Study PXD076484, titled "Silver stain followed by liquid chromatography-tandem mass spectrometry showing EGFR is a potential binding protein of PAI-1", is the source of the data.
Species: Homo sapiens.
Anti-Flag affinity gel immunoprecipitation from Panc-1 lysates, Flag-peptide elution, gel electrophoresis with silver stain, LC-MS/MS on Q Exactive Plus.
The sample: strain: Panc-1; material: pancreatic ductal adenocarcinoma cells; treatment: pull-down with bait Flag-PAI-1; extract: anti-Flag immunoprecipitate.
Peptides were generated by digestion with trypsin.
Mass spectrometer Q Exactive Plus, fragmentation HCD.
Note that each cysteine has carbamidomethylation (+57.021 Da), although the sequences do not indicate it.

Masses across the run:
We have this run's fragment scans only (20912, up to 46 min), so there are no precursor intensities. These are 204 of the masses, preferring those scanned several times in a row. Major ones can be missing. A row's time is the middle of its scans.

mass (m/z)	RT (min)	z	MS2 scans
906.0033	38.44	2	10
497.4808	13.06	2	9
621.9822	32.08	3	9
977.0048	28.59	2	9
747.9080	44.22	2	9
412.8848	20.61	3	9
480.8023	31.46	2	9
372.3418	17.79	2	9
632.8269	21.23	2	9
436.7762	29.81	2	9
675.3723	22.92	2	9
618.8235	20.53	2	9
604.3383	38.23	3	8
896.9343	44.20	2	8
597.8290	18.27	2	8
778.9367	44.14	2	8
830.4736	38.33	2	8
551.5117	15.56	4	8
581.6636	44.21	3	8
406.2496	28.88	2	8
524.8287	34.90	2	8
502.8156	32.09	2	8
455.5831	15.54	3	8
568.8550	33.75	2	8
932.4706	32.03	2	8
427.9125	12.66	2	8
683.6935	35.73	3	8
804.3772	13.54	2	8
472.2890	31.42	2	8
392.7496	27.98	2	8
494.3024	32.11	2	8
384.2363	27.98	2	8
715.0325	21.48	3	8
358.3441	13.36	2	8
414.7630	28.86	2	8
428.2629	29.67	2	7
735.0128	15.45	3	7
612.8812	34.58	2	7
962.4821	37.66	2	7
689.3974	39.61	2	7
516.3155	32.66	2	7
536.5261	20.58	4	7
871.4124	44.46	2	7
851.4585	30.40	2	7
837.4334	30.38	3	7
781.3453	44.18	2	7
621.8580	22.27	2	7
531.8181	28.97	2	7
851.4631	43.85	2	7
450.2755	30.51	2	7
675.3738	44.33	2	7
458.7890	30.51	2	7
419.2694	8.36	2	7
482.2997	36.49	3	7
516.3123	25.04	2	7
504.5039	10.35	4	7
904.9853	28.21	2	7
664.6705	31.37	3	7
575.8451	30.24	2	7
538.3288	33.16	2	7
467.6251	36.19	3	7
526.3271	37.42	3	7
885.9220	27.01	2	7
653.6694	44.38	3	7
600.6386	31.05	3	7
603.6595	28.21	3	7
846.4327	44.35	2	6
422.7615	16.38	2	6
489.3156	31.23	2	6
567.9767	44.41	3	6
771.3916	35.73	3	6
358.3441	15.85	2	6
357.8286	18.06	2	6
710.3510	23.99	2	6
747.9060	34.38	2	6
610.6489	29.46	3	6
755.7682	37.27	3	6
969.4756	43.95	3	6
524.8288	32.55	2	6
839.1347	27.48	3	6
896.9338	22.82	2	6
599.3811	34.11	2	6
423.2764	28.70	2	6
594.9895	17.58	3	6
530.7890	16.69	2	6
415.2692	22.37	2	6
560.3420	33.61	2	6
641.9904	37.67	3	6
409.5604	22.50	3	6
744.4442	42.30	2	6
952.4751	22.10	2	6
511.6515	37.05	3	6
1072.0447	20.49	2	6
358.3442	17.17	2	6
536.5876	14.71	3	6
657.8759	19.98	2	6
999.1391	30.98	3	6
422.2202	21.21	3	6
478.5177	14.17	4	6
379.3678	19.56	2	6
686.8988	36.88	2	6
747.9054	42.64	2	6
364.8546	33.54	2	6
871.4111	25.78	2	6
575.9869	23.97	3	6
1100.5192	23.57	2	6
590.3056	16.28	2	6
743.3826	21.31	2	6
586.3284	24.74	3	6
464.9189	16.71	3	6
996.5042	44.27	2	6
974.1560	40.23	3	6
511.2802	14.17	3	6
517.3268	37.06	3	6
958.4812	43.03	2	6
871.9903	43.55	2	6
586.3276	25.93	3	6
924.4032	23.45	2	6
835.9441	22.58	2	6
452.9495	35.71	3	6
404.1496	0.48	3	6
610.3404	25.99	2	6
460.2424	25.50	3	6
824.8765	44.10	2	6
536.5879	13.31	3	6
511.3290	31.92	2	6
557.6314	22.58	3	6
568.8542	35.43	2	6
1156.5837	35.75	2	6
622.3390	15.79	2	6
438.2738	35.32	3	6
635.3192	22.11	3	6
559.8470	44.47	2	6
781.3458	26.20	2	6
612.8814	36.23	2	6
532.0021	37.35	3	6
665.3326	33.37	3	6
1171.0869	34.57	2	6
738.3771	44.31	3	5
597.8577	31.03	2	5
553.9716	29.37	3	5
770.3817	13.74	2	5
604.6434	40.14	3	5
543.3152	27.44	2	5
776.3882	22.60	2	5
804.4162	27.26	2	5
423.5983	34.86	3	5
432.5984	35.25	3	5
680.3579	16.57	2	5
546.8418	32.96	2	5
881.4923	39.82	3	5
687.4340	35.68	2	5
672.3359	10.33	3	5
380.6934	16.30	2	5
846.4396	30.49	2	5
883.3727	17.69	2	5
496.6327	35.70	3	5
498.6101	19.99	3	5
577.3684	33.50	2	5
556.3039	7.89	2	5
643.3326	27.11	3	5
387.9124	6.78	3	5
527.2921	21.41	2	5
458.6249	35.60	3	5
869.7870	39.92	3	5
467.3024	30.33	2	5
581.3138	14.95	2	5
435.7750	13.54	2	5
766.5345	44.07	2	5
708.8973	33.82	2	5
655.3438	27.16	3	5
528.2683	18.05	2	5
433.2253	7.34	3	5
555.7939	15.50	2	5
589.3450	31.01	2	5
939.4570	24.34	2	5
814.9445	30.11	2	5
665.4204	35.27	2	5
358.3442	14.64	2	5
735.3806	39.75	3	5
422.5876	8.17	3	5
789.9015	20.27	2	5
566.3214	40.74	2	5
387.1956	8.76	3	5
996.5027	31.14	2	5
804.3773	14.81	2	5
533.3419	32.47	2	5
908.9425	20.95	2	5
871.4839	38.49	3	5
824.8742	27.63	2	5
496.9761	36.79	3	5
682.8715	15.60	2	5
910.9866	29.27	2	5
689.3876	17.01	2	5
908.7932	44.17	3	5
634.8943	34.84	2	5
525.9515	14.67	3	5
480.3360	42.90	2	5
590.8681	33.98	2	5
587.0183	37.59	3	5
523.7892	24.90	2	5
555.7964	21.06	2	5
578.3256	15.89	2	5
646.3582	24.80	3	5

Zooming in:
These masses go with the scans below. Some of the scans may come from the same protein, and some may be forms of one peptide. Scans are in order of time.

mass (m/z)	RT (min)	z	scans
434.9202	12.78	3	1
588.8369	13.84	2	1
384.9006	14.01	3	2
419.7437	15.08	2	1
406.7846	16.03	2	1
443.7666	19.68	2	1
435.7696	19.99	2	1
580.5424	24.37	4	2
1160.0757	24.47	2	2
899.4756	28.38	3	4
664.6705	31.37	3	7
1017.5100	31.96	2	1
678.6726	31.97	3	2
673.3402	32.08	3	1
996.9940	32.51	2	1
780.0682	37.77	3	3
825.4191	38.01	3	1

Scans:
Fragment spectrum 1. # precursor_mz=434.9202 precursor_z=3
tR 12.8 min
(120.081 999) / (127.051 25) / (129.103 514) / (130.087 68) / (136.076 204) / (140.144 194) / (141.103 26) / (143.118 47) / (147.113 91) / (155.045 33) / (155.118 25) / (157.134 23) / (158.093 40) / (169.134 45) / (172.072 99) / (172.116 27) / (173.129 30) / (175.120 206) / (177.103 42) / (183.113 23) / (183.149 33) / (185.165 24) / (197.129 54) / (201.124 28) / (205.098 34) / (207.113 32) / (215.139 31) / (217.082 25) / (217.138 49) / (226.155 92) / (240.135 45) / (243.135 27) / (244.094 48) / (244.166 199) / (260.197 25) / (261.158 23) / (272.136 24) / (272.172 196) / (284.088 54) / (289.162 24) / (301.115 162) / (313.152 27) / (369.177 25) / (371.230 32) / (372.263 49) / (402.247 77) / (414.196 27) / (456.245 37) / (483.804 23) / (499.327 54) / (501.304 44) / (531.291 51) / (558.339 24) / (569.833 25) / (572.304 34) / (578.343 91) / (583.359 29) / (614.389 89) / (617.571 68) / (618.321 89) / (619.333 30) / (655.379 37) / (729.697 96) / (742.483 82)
Best candidate: FGNEIKLEKPK (prob. 99%)
From: Nucleolin (NCL, P19338)
Interpreted peaks:
147.113 → y1
244.166 → y2
372.263 → y3
501.304 → y4
614.389 → y5
742.483 → y6
578.343 → y10(2+)
205.098 → b2
129.103 → y1-H2O
130.087 → y1-NH3
226.155 → y2-H2O
483.804 → y8-H2O(2+)
569.833 → y10-NH3(2+)
177.103 → a2
301.115 → int. GNE
371.230 → int. EIK
414.196 → int. GNEI
499.327 → int. KLEK
120.081 → Imm-F

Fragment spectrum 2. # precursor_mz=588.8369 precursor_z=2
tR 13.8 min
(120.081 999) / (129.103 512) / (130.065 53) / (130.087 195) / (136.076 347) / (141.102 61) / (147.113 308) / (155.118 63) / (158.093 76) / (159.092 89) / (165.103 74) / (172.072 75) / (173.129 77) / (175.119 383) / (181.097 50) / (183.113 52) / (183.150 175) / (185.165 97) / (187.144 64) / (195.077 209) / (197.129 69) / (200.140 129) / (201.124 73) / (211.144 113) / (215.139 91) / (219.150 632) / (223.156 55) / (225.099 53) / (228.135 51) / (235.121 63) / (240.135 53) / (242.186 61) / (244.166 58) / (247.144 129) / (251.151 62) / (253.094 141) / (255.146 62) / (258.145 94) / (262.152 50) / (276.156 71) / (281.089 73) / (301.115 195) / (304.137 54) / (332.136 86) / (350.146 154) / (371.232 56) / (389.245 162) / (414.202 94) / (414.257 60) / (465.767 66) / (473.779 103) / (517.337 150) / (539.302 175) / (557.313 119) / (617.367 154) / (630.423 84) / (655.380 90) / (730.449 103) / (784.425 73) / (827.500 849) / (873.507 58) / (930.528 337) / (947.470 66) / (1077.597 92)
Best candidate: VFGNEIKLEK (prob. 99%)
From: Nucleolin (NCL, P19338)
Interpreted peaks:
147.113 → y1
276.156 → y2
517.337 → y4
630.423 → y5
873.507 → y7
930.528 → y8
465.767 → y8(2+)
1077.597 → y9
539.302 → y9(2+)
247.144 → b2
129.103 → y1-H2O
130.087 → y1-NH3
258.145 → y2-H2O
371.232 → y3-H2O
219.150 → a2
301.115 → int. GNE
414.202 → int. GNEI
120.081 → Imm-F

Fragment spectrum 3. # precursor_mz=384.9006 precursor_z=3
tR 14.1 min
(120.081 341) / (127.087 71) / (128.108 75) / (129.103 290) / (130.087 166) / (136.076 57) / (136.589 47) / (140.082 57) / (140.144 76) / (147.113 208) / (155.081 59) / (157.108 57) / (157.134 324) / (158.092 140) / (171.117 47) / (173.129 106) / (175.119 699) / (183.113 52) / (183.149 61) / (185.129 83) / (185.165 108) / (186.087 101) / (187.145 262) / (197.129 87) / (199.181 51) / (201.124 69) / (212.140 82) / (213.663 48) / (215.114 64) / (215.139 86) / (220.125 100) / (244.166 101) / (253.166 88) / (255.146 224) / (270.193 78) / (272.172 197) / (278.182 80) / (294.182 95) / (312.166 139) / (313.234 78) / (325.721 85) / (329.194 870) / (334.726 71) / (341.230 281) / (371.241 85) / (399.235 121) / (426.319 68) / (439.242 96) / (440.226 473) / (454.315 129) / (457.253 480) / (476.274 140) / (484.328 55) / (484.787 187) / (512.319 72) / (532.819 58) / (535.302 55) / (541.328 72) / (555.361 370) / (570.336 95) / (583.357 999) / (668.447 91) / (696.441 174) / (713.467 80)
Best candidate: AIRLELQGPR (prob. 99%)
From: Nucleolin (NCL, P19338)
Interpreted peaks:
175.119 → y1
272.172 → y2
136.589 → y2(2+)
329.194 → y3
457.253 → y4
570.336 → y5
484.787 → y8(2+)
541.328 → y9(2+)
185.129 → b2
341.230 → b3
171.117 → b3(2+)
454.315 → b4
583.357 → b5
696.441 → b6
157.108 → y1-H2O
158.092 → y1-NH3
255.146 → y2-NH3
312.166 → y3-NH3
439.242 → y4-H2O
440.226 → y4-NH3
476.274 → y8-NH3(2+)
532.819 → y9-NH3(2+)
157.134 → a2
313.234 → a3
426.319 → a4
555.361 → a5
668.447 → a6
127.087 → int. GP-CO
155.081 → int. GP
186.087 → int. QG
270.193 → int. IR
399.235 → int. RLE
512.319 → int. IRLE

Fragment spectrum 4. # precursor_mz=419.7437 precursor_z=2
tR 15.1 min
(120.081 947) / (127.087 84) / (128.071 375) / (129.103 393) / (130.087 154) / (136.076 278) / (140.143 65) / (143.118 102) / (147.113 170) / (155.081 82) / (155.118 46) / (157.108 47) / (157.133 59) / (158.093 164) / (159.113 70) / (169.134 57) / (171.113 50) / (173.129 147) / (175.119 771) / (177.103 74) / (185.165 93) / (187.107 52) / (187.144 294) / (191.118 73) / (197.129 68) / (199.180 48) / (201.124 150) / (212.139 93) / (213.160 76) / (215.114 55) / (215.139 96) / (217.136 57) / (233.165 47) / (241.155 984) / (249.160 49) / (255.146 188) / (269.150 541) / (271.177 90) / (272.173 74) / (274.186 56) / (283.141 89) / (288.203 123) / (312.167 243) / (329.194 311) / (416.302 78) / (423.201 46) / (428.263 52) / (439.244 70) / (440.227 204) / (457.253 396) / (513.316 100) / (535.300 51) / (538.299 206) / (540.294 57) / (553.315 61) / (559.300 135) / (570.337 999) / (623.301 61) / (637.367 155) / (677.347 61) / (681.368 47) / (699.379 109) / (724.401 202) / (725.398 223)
Compared with scan 3, the neutral mass is about 314.21 Da lighter. The peaks in common include scan 3's y1, y2, y3, y4 and y5. Shifted by that mass: scan 3's b5 to 269.150 (b2 here).
Best candidate: [Delta:H(2)C(2)]-LELQGPR (prob. 90%)
From: Nucleolin (NCL, P19338) (or a close relative)
Interpreted peaks:
175.119 → y1
272.173 → y2
329.194 → y3
457.253 → y4
570.337 → y5
699.379 → y6
269.150 → b2
157.108 → y1-H2O
158.093 → y1-NH3
255.146 → y2-NH3
312.167 → y3-NH3
439.244 → y4-H2O
440.227 → y4-NH3
553.315 → y5-NH3
681.368 → y6-H2O
241.155 → a2
127.087 → int. GP-CO
155.081 → int. GP
283.141 → int. QGP

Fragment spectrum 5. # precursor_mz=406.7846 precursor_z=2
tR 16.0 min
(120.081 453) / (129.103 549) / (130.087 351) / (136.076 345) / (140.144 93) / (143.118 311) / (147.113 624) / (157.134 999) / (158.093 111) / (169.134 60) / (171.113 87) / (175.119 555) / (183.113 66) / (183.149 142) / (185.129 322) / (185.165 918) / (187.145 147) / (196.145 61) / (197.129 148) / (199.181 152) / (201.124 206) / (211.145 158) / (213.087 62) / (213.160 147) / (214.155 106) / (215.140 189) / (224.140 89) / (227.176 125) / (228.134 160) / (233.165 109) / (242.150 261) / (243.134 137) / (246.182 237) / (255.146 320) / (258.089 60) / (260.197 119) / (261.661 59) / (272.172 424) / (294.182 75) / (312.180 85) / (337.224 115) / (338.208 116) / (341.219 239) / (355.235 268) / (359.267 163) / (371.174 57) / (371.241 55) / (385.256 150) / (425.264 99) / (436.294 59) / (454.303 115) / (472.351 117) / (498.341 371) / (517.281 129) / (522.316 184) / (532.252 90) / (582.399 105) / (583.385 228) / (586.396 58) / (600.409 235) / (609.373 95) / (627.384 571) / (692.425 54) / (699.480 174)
Best candidate: LVQLLVK (prob. 90%)
Interpreted peaks:
147.113 → y1
246.182 → y2
359.267 → y3
472.351 → y4
600.409 → y5
699.480 → y6
213.160 → b2
341.219 → b3
454.303 → b4
129.103 → y1-H2O
130.087 → y1-NH3
583.385 → y5-NH3
436.294 → b4-H2O
185.165 → a2
355.235 → int. QLL

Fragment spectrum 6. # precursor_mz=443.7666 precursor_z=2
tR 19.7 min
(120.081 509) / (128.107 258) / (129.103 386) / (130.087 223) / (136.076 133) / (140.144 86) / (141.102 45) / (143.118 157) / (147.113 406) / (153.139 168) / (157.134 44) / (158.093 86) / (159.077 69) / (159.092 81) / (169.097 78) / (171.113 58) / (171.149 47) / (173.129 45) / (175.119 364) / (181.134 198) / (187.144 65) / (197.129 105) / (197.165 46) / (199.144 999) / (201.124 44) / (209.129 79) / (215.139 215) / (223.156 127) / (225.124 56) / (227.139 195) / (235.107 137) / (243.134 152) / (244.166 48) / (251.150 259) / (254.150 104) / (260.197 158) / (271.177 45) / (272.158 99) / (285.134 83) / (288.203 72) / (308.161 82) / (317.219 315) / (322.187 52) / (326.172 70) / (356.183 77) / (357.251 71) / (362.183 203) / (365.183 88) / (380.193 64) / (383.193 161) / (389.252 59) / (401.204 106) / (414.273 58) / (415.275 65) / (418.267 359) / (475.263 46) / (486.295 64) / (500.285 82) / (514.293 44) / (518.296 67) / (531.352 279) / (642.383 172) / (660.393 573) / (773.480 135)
Best candidate: [Acetyl]-ALELTGLK (prob. 85%)
From: Nucleolin (NCL, P19338)
Interpreted peaks:
147.113 → y1
260.197 → y2
317.219 → y3
418.267 → y4
531.352 → y5
660.393 → y6
773.480 → y7
227.139 → b2
356.183 → b3
129.103 → y1-H2O
130.087 → y1-NH3
201.124 → y4-NH3(2+)
642.383 → y6-H2O
322.187 → y6-NH3(2+)
209.129 → b2-H2O
199.144 → a2
143.118 → int. GL-CO
159.077 → int. TG
171.113 → int. GL
187.144 → int. LT-CO
197.129 → int. LT-H2O
215.139 → int. LT
225.124 → int. LE-H2O
243.134 → int. LE
401.204 → int. ELTG

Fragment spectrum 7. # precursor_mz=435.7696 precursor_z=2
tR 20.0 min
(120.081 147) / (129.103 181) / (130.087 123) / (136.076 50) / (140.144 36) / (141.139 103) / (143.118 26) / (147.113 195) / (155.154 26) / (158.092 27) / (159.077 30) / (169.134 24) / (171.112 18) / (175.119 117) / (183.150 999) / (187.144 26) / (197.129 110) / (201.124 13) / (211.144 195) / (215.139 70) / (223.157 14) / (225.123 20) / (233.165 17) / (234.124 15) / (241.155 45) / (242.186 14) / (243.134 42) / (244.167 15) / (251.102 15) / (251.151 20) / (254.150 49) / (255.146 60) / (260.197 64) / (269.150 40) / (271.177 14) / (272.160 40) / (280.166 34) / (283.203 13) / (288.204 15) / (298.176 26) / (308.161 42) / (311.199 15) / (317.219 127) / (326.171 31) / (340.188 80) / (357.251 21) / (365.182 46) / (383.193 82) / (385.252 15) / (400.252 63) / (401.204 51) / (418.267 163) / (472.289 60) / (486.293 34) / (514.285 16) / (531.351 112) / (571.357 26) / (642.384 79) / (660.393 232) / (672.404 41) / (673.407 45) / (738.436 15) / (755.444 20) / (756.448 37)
Compared with scan 6, this peptide measures about 15.99 Da lighter. The peaks in common include that scan's y1, y2, y3, y4, y5 and y6. Shifted by that mass: scan 6's b2 to 211.144, b3 to 340.188.
Best candidate: [Delta:H(2)C(2)]-ALELTGLK (prob. 85%)
From: Nucleolin (NCL, P19338)
Interpreted peaks:
147.113 → y1
260.197 → y2
317.219 → y3
418.267 → y4
531.351 → y5
660.393 → y6
211.144 → b2
340.188 → b3
129.103 → y1-H2O
130.087 → y1-NH3
242.186 → y2-H2O
400.252 → y4-H2O
201.124 → y4-NH3(2+)
642.384 → y6-H2O
756.448 → y7-NH3
183.150 → a2
143.118 → int. GL-CO
159.077 → int. TG
171.112 → int. GL
187.144 → int. LT-CO
197.129 → int. LT-H2O
215.139 → int. LT
225.123 → int. LE-H2O
243.134 → int. LE
254.150 → int. LTG-H2O
272.160 → int. LTG
401.204 → int. ELTG

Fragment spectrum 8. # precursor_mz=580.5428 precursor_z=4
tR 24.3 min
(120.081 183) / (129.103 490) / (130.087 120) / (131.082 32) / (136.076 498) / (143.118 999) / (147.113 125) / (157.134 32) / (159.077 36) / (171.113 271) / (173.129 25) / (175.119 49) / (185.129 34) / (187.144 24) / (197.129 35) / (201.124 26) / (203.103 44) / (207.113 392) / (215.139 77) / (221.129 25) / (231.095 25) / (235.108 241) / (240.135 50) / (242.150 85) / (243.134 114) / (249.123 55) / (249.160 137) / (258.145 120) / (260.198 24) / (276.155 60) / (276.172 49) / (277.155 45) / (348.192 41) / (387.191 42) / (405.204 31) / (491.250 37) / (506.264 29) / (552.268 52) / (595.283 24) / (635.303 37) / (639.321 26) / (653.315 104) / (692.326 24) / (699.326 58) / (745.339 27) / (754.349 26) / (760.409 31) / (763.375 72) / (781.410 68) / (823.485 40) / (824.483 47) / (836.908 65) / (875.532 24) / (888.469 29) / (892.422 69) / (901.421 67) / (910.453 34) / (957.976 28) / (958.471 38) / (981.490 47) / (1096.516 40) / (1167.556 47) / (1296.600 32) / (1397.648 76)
Best candidate: GIAYIEFKTEADAEKTFEEK (prob. 99%)
From: Nucleolin (NCL, P19338)
Interpreted peaks:
147.113 → y1
276.155 → y2
203.103 → y3(2+)
552.268 → y4
653.315 → y5
781.410 → y6
910.453 → y7
981.490 → y8
491.250 → y8(2+)
1096.516 → y9
1167.556 → y10
1296.600 → y11
1397.648 → y12
699.326 → y12(2+)
763.375 → y13(2+)
836.908 → y14(2+)
171.113 → b2
242.150 → b3
957.976 → b17(2+)
129.103 → y1-H2O
130.087 → y1-NH3
258.145 → y2-H2O
387.191 → y3-H2O
635.303 → y5-H2O
892.422 → y15-H2O(2+)
143.118 → a2
157.134 → int. IA-CO
185.129 → int. IA
207.113 → int. AY-CO
215.139 → int. IE-CO
221.129 → int. TF-CO
235.108 → int. AY
243.134 → int. IE
249.123 → int. TF
249.160 → int. YI-CO
276.172 → int. FK
277.155 → int. YI
348.192 → int. IAY
506.264 → int. EFKT
120.081 → Imm-F
136.076 → Imm-Y
958.471 → b17(2+) iso1

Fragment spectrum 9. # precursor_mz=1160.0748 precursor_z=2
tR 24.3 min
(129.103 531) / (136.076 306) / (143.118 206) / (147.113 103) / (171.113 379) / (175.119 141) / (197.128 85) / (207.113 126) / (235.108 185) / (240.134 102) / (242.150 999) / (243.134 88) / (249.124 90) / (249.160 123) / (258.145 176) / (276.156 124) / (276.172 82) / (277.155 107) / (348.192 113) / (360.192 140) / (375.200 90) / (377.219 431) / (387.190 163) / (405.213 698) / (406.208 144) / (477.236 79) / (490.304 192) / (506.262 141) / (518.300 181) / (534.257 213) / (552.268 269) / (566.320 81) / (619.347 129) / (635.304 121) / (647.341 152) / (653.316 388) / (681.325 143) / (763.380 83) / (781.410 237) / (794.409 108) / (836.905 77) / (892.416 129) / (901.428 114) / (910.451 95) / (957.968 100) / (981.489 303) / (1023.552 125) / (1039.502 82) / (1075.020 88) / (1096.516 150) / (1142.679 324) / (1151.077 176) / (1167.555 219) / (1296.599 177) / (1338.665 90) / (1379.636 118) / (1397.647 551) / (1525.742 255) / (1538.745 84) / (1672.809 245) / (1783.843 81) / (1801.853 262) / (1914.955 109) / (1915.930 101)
The same neutral mass as scan 8, in a different charge state and at about the same time. Recurring here: scan 8's y7, y8, y9, y10, y11, y12, y13(2+) and y14(2+).
Best candidate: GIAYIEFKTEADAEKTFEEK (prob. 99%)
From: Nucleolin (NCL, P19338)
Interpreted peaks:
147.113 → y1
276.156 → y2
552.268 → y4
653.316 → y5
781.410 → y6
910.451 → y7
981.489 → y8
1096.516 → y9
1167.555 → y10
1296.599 → y11
1397.647 → y12
1525.742 → y13
763.380 → y13(2+)
1672.809 → y14
836.905 → y14(2+)
1801.853 → y15
901.428 → y15(2+)
1039.502 → y17(2+)
1075.020 → y18(2+)
171.113 → b2
242.150 → b3
405.213 → b4
518.300 → b5
647.341 → b6
794.409 → b7
1023.552 → b9
1338.665 → b12
1538.745 → b14
1914.955 → b17
129.103 → y1-H2O
258.145 → y2-H2O
387.190 → y3-H2O
534.257 → y4-H2O
635.304 → y5-H2O
1379.636 → y12-H2O
1783.843 → y15-H2O
892.416 → y15-H2O(2+)
143.118 → a2
377.219 → a4
490.304 → a5
619.347 → a6
1151.077 → p-H2O(2+)
207.113 → int. AY-CO
235.108 → int. AY
243.134 → int. IE
249.124 → int. TF
249.160 → int. YI-CO
276.172 → int. FK
277.155 → int. YI
348.192 → int. IAY
477.236 → int. AYIE
506.262 → int. EFKT
136.076 → Imm-Y

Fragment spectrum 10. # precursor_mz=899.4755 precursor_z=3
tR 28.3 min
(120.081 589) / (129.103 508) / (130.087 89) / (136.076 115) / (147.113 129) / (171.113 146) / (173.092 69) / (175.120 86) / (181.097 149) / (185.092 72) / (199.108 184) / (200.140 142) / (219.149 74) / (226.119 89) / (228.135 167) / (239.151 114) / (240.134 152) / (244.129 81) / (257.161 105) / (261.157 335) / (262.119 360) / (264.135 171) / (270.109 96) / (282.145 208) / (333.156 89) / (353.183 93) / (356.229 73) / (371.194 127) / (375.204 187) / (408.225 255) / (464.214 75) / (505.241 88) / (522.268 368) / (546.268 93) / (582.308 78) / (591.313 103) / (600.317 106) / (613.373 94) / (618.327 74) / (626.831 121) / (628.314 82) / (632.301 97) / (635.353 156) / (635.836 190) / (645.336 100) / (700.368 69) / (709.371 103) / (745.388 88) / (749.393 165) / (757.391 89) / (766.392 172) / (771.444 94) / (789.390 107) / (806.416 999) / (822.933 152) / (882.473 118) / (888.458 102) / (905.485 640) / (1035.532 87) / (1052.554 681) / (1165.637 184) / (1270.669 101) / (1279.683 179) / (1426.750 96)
Best candidate: KQKVEGTEPTTAFNLFVGNLNFNK (prob. 99%)
From: Nucleolin (NCL, P19338)
Interpreted peaks:
147.113 → y1
261.157 → y2
408.225 → y3
522.268 → y4
635.353 → y5
749.393 → y6
375.204 → y6(2+)
806.416 → y7
905.485 → y8
1052.554 → y9
1165.637 → y10
1279.683 → y11
1426.750 → y12
257.161 → b2
613.373 → b5
771.444 → b7
600.317 → b11(2+)
1270.669 → b12
635.836 → b12(2+)
709.371 → b13(2+)
766.392 → b14(2+)
822.933 → b15(2+)
129.103 → y1-H2O
130.087 → y1-NH3
244.129 → y2-NH3
505.241 → y4-NH3
618.327 → y5-NH3
789.390 → y7-NH3
888.458 → y8-NH3
1035.532 → y9-NH3
239.151 → b2-H2O
240.134 → b2-NH3
882.473 → b8-H2O
591.313 → b11-H2O(2+)
626.831 → b12-H2O(2+)
700.368 → b13-H2O(2+)
757.391 → b14-H2O(2+)
171.113 → int. PT-CO
173.092 → int. TA
181.097 → int. PT-H2O
199.108 → int. PT
200.140 → int. NL-CO
228.135 → int. NL
262.119 → int. FN
333.156 → int. AFN
356.229 → int. QKV
371.194 → int. PTTA
632.301 → int. PTTAFN
120.081 → Imm-F

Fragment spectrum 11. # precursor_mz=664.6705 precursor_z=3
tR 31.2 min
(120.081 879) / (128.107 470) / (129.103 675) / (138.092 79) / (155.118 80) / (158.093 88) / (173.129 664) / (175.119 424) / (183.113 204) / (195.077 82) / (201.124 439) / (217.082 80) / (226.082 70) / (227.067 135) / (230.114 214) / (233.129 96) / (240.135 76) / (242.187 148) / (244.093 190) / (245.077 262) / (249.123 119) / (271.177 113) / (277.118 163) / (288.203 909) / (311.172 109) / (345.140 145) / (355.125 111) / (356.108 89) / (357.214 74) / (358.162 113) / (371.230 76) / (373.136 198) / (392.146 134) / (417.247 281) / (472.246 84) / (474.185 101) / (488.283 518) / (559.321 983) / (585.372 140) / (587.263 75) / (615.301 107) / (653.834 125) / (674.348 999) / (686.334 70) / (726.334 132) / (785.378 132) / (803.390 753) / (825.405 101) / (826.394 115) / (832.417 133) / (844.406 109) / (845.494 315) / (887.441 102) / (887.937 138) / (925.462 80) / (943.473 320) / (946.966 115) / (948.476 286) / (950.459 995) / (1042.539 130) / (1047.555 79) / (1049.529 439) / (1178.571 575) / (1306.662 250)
Best candidate: VTQDELKEVFEDAAEIR (prob. 99%)
From: Nucleolin (NCL, P19338)
Interpreted peaks:
175.119 → y1
288.203 → y2
417.247 → y3
488.283 → y4
559.321 → y5
674.348 → y6
803.390 → y7
950.459 → y8
1049.529 → y9
1178.571 → y10
1306.662 → y11
653.834 → y11(2+)
832.417 → y14(2+)
946.966 → y16(2+)
201.124 → b2
686.334 → b6
943.473 → b8
472.246 → b8(2+)
1042.539 → b9
158.093 → y1-NH3
271.177 → y2-NH3
785.378 → y7-H2O
887.441 → y15-H2O(2+)
887.937 → y15-NH3(2+)
183.113 → b2-H2O
311.172 → b3-H2O
925.462 → b8-H2O
173.129 → a2
217.082 → int. DE-CO
227.067 → int. DE-H2O
230.114 → int. TQ
242.187 → int. LK
244.093 → int. QD
245.077 → int. DE
249.123 → int. FE-CO
277.118 → int. FE
345.140 → int. TQD
355.125 → int. QDE-H2O
357.214 → int. KEV
358.162 → int. DEL
371.230 → int. ELK
373.136 → int. QDE
392.146 → int. FED
474.185 → int. TQDE
120.081 → Imm-F

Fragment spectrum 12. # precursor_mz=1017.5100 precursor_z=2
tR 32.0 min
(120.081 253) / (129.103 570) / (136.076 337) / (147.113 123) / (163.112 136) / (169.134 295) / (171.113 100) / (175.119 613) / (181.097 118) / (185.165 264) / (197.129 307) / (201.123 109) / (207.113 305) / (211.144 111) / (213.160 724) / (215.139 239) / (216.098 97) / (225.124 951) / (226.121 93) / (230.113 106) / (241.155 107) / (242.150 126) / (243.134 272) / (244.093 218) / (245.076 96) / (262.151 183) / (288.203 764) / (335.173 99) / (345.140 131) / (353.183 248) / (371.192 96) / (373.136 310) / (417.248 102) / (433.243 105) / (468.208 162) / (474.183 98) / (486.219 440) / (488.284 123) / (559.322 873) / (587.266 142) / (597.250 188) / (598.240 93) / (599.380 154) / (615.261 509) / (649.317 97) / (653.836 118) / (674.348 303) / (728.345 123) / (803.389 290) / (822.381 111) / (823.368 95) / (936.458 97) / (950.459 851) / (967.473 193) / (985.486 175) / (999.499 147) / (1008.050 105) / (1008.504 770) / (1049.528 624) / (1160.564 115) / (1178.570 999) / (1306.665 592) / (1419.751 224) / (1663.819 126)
Relative to scan 11, this peptide measures about 42.02 Da heavier. The peaks in common include that scan's y5, y6, y7, y8, y9, y10, y11 and y11(2+). Moved by the same mass: that scan's b2 to 243.134, b6 to 728.345, b8 to 985.486.
Best candidate: [Acetyl]-VTQDELKEVFEDAAEIR (prob. 90%)
From: Nucleolin (NCL, P19338)
Interpreted peaks:
175.119 → y1
288.203 → y2
417.248 → y3
488.284 → y4
559.322 → y5
674.348 → y6
803.389 → y7
950.459 → y8
1049.528 → y9
1178.570 → y10
1306.665 → y11
653.836 → y11(2+)
1419.751 → y12
1663.819 → y14
243.134 → b2
371.192 → b3
486.219 → b4
615.261 → b5
728.345 → b6
985.486 → b8
1160.564 → y10-H2O
225.124 → b2-H2O
353.183 → b3-H2O
468.208 → b4-H2O
597.250 → b5-H2O
598.240 → b5-NH3
967.473 → b8-H2O
215.139 → a2
587.266 → a5
1008.504 → p-H2O(2+)
216.098 → int. QD-CO
230.113 → int. TQ
244.093 → int. QD
245.076 → int. DE
345.140 → int. TQD
373.136 → int. QDE
474.183 → int. TQDE
120.081 → Imm-F

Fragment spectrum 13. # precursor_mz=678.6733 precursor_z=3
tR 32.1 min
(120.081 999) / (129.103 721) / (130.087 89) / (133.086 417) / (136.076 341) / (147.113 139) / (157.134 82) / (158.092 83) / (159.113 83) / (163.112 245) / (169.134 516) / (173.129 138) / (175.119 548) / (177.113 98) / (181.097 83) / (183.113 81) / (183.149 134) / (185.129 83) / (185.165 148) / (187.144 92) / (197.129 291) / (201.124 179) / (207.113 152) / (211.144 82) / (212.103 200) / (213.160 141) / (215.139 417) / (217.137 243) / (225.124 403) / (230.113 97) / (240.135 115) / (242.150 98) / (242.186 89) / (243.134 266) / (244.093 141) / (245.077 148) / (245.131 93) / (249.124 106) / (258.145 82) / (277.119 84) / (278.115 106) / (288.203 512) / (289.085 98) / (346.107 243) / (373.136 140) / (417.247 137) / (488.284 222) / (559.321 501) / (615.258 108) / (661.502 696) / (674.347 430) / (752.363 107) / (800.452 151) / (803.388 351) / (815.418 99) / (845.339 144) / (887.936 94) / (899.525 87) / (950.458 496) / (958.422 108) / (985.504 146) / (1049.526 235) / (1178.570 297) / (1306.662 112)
Same neutral mass as scan 12, in a different charge state and at about the same time. Shared peaks include scan 12's y4, y5, y6, y7, y8, y9, y10 and y11.
Best candidate: [Acetyl]-VTQDELKEVFEDAAEIR (prob. 90%)
From: Nucleolin (NCL, P19338)
Interpreted peaks:
175.119 → y1
288.203 → y2
417.247 → y3
488.284 → y4
559.321 → y5
674.347 → y6
803.388 → y7
950.458 → y8
1049.526 → y9
1178.570 → y10
1306.662 → y11
243.134 → b2
615.258 → b5
158.092 → y1-NH3
887.936 → y15-NH3(2+)
225.124 → b2-H2O
215.139 → a2
212.103 → int. TQ-H2O
230.113 → int. TQ
240.135 → int. KE-H2O
242.186 → int. LK
244.093 → int. QD
245.077 → int. DE
249.124 → int. FE-CO
258.145 → int. KE
277.119 → int. FE
373.136 → int. QDE
120.081 → Imm-F

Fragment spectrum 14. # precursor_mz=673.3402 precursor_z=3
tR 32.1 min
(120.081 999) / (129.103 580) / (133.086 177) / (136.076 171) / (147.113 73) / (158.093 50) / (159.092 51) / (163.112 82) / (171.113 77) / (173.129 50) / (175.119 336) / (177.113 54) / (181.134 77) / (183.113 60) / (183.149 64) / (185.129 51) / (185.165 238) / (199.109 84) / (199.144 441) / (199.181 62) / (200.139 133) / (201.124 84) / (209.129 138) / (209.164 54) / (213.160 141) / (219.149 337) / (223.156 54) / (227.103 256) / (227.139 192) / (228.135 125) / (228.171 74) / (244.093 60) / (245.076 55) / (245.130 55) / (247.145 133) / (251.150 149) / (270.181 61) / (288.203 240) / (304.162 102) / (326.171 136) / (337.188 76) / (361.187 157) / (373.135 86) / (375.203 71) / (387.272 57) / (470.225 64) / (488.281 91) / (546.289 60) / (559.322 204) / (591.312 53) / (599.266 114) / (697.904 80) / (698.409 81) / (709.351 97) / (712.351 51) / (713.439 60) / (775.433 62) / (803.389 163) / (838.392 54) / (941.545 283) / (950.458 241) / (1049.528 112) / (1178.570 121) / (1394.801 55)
Against scan 11, the neutral mass is about 26.01 Da heavier. Shared peaks include scan 11's y1, y2, y4, y5, y7, y8, y9 and y10. Shifted by that mass: that scan's b2 to 227.139, b6 to 712.351.
Best candidate: [Delta:H(2)C(2)]-VTQDELKEVFEDAAEIR (prob. 85%)
From: Nucleolin (NCL, P19338)
Interpreted peaks:
175.119 → y1
288.203 → y2
209.129 → y3(2+)
488.281 → y4
559.322 → y5
803.389 → y7
950.458 → y8
1049.528 → y9
1178.570 → y10
227.139 → b2
470.225 → b4
599.266 → b5
712.351 → b6
158.093 → y1-NH3
337.188 → b3-H2O
199.144 → a2
219.149 → int. VF-CO
244.093 → int. QD
245.076 → int. DE
247.145 → int. VF
373.135 → int. QDE
120.081 → Imm-F

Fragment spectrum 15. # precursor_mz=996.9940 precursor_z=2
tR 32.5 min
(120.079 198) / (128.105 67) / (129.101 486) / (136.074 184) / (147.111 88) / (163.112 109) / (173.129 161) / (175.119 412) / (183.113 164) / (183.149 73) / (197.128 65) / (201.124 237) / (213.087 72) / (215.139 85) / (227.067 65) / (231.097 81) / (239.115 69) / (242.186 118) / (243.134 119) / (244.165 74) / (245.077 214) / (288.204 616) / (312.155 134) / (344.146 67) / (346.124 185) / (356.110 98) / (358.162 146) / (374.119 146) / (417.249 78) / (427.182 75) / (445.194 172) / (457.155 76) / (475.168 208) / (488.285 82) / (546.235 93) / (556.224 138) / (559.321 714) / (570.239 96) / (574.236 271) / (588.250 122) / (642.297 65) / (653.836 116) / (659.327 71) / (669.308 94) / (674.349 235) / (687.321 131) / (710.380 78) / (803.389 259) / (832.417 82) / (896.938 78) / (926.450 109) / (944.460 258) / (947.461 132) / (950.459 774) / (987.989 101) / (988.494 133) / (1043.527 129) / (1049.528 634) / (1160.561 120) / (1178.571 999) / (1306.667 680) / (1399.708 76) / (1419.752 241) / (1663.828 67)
Compared with scan 11, the neutral mass is about 0.98 Da heavier. Shared peaks include that scan's y6, y7, y8, y9, y10, y11, y11(2+) and y14(2+). Moved by the same mass, divided by the ion's charge: that scan's b6 to 687.321, b8 to 944.460, b9 to 1043.527, y16(2+) to 947.461.
Best candidate: VTQ[Deamidated]DELKEVFEDAAEIR (prob. 99%)
From: Nucleolin (NCL, P19338)
Interpreted peaks:
175.119 → y1
288.204 → y2
417.249 → y3
488.285 → y4
559.321 → y5
674.349 → y6
803.389 → y7
950.459 → y8
1049.528 → y9
1178.571 → y10
1306.667 → y11
653.836 → y11(2+)
1419.752 → y12
710.380 → y12(2+)
1663.828 → y14
832.417 → y14(2+)
896.938 → y15(2+)
947.461 → y16(2+)
201.124 → b2
445.194 → b4
574.236 → b5
687.321 → b6
944.460 → b8
1043.527 → b9
1160.561 → y10-H2O
183.113 → b2-H2O
312.155 → b3-H2O
427.182 → b4-H2O
556.224 → b5-H2O
669.308 → b6-H2O
926.450 → b8-H2O
173.129 → a2
659.327 → a6
987.989 → p-H2O(2+)
213.087 → int. TQ[Deamidated]-H2O
215.139 → int. EL-CO
231.097 → int. TQ[Deamidated]
242.186 → int. LK
243.134 → int. EL
245.077 → int. Q[Deamidated]D
346.124 → int. TQ[Deamidated]D
356.110 → int. Q[Deamidated]DE-H2O
358.162 → int. DEL
374.119 → int. Q[Deamidated]DE
475.168 → int. TQ[Deamidated]DE
120.079 → Imm-F
988.494 → p-H2O(2+) iso1

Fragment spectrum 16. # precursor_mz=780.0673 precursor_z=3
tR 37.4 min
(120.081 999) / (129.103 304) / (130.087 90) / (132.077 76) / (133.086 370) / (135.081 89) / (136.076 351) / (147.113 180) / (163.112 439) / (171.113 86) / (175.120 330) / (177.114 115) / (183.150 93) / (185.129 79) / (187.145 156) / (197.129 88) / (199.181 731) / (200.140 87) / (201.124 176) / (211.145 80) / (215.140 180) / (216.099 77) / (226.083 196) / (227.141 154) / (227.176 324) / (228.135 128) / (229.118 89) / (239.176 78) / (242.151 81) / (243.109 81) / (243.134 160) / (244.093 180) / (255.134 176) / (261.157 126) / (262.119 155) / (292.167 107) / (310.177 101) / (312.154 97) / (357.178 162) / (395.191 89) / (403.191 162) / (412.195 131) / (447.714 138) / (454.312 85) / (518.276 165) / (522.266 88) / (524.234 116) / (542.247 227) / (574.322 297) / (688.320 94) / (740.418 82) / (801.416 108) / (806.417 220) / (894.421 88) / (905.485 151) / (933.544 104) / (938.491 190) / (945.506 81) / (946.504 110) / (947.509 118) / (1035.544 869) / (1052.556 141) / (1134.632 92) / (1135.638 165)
Best candidate: [Delta:H(2)C(2)]-VEGTEPTTAFNLFVGNLNFNK (prob. 40%)
From: Nucleolin (NCL, P19338), if the peptide is right
Interpreted peaks:
147.113 → y1
261.157 → y2
522.266 → y4
806.417 → y7
905.485 → y8
1052.556 → y9
255.134 → b2
312.154 → b3
542.247 → b5
129.103 → y1-H2O
130.087 → y1-NH3
395.191 → b4-H2O
524.234 → b5-H2O
894.421 → b9-H2O
227.141 → a2
120.081 → Imm-F

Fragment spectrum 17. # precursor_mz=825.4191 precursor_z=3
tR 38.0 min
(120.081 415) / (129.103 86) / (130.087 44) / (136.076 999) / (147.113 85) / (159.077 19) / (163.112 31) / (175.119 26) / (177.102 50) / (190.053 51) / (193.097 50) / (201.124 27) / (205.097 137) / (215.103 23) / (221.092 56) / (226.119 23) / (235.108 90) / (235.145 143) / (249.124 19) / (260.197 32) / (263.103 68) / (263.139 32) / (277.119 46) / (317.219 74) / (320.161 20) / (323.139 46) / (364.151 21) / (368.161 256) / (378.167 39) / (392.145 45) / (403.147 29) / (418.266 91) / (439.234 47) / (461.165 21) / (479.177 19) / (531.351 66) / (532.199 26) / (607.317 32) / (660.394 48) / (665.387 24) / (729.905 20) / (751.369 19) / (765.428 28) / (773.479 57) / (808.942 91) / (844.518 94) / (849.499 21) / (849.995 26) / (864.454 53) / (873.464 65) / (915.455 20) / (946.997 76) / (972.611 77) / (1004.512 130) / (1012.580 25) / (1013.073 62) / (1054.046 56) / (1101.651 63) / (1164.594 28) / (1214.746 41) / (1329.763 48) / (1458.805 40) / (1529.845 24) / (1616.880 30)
Against scan 6, the neutral mass is about 1587.72 Da heavier. The peaks in common include scan 6's y1, y2, y3, y4, y5, y6 and y7.
Best candidate: FGYVDFESAEDLEKALELTGLK (prob. 99%)
From: Nucleolin (NCL, P19338)
Interpreted peaks:
147.113 → y1
260.197 → y2
317.219 → y3
418.266 → y4
531.351 → y5
660.394 → y6
773.479 → y7
844.518 → y8
972.611 → y9
1101.651 → y10
1214.746 → y11
1329.763 → y12
665.387 → y12(2+)
1458.805 → y13
729.905 → y13(2+)
1529.845 → y14
765.428 → y14(2+)
1616.880 → y15
808.942 → y15(2+)
873.464 → y16(2+)
946.997 → y17(2+)
1004.512 → y18(2+)
1054.046 → y19(2+)
205.097 → b2
368.161 → b3
129.103 → y1-H2O
130.087 → y1-NH3
201.124 → y4-NH3(2+)
864.454 → y16-H2O(2+)
177.102 → a2
159.077 → int. SA
193.097 → int. GY-CO
215.103 → int. VD
221.092 → int. GY
235.108 → int. DF-CO
235.145 → int. YV-CO
249.124 → int. FE-CO
263.103 → int. DF
263.139 → int. YV
277.119 → int. FE
320.161 → int. GYV
364.151 → int. FES
378.167 → int. YVD
392.145 → int. DFE
403.147 → int. SAED
479.177 → int. DFES
120.081 → Imm-F
136.076 → Imm-Y

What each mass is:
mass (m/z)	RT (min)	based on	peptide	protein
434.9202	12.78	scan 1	FGNEIKLEKPK	NCL
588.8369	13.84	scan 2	VFGNEIKLEK	NCL
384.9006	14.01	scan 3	AIRLELQGPR	NCL
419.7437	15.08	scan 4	[Delta:H(2)C(2)]-LELQGPR	NCL (or a close relative)
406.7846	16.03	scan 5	LVQLLVK	-
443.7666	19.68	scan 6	[Acetyl]-ALELTGLK	NCL
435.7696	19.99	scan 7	[Delta:H(2)C(2)]-ALELTGLK	NCL
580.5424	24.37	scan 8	GIAYIEFKTEADAEKTFEEK	NCL
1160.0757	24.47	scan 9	GIAYIEFKTEADAEKTFEEK	NCL
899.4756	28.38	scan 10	KQKVEGTEPTTAFNLFVGNLNFNK	NCL
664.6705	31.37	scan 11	VTQDELKEVFEDAAEIR	NCL
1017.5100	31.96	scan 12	[Acetyl]-VTQDELKEVFEDAAEIR	NCL
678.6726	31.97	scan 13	[Acetyl]-VTQDELKEVFEDAAEIR	NCL
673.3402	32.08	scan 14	[Delta:H(2)C(2)]-VTQDELKEVFEDAAEIR	NCL
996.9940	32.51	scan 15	VTQ[Deamidated]DELKEVFEDAAEIR	NCL
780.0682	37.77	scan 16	[Delta:H(2)C(2)]-VEGTEPTTAFNLFVGNLNFNK (only a guess)	NCL, if the peptide is right
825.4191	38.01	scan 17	FGYVDFESAEDLEKALELTGLK	NCL

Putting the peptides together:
- Scans 1, 2, 3, 4, 6, 7, 8, 9, 10, 11, 12, 13, 14, 15 and 17: 9 peptides of Nucleolin (NCL, P19338). These scans cover residues 295-318, 349-382, 404-420, 430-449 and 552-561 of its 710 residues. 1 of the peptides could also come from a close relative. Scan 16 may belong here too.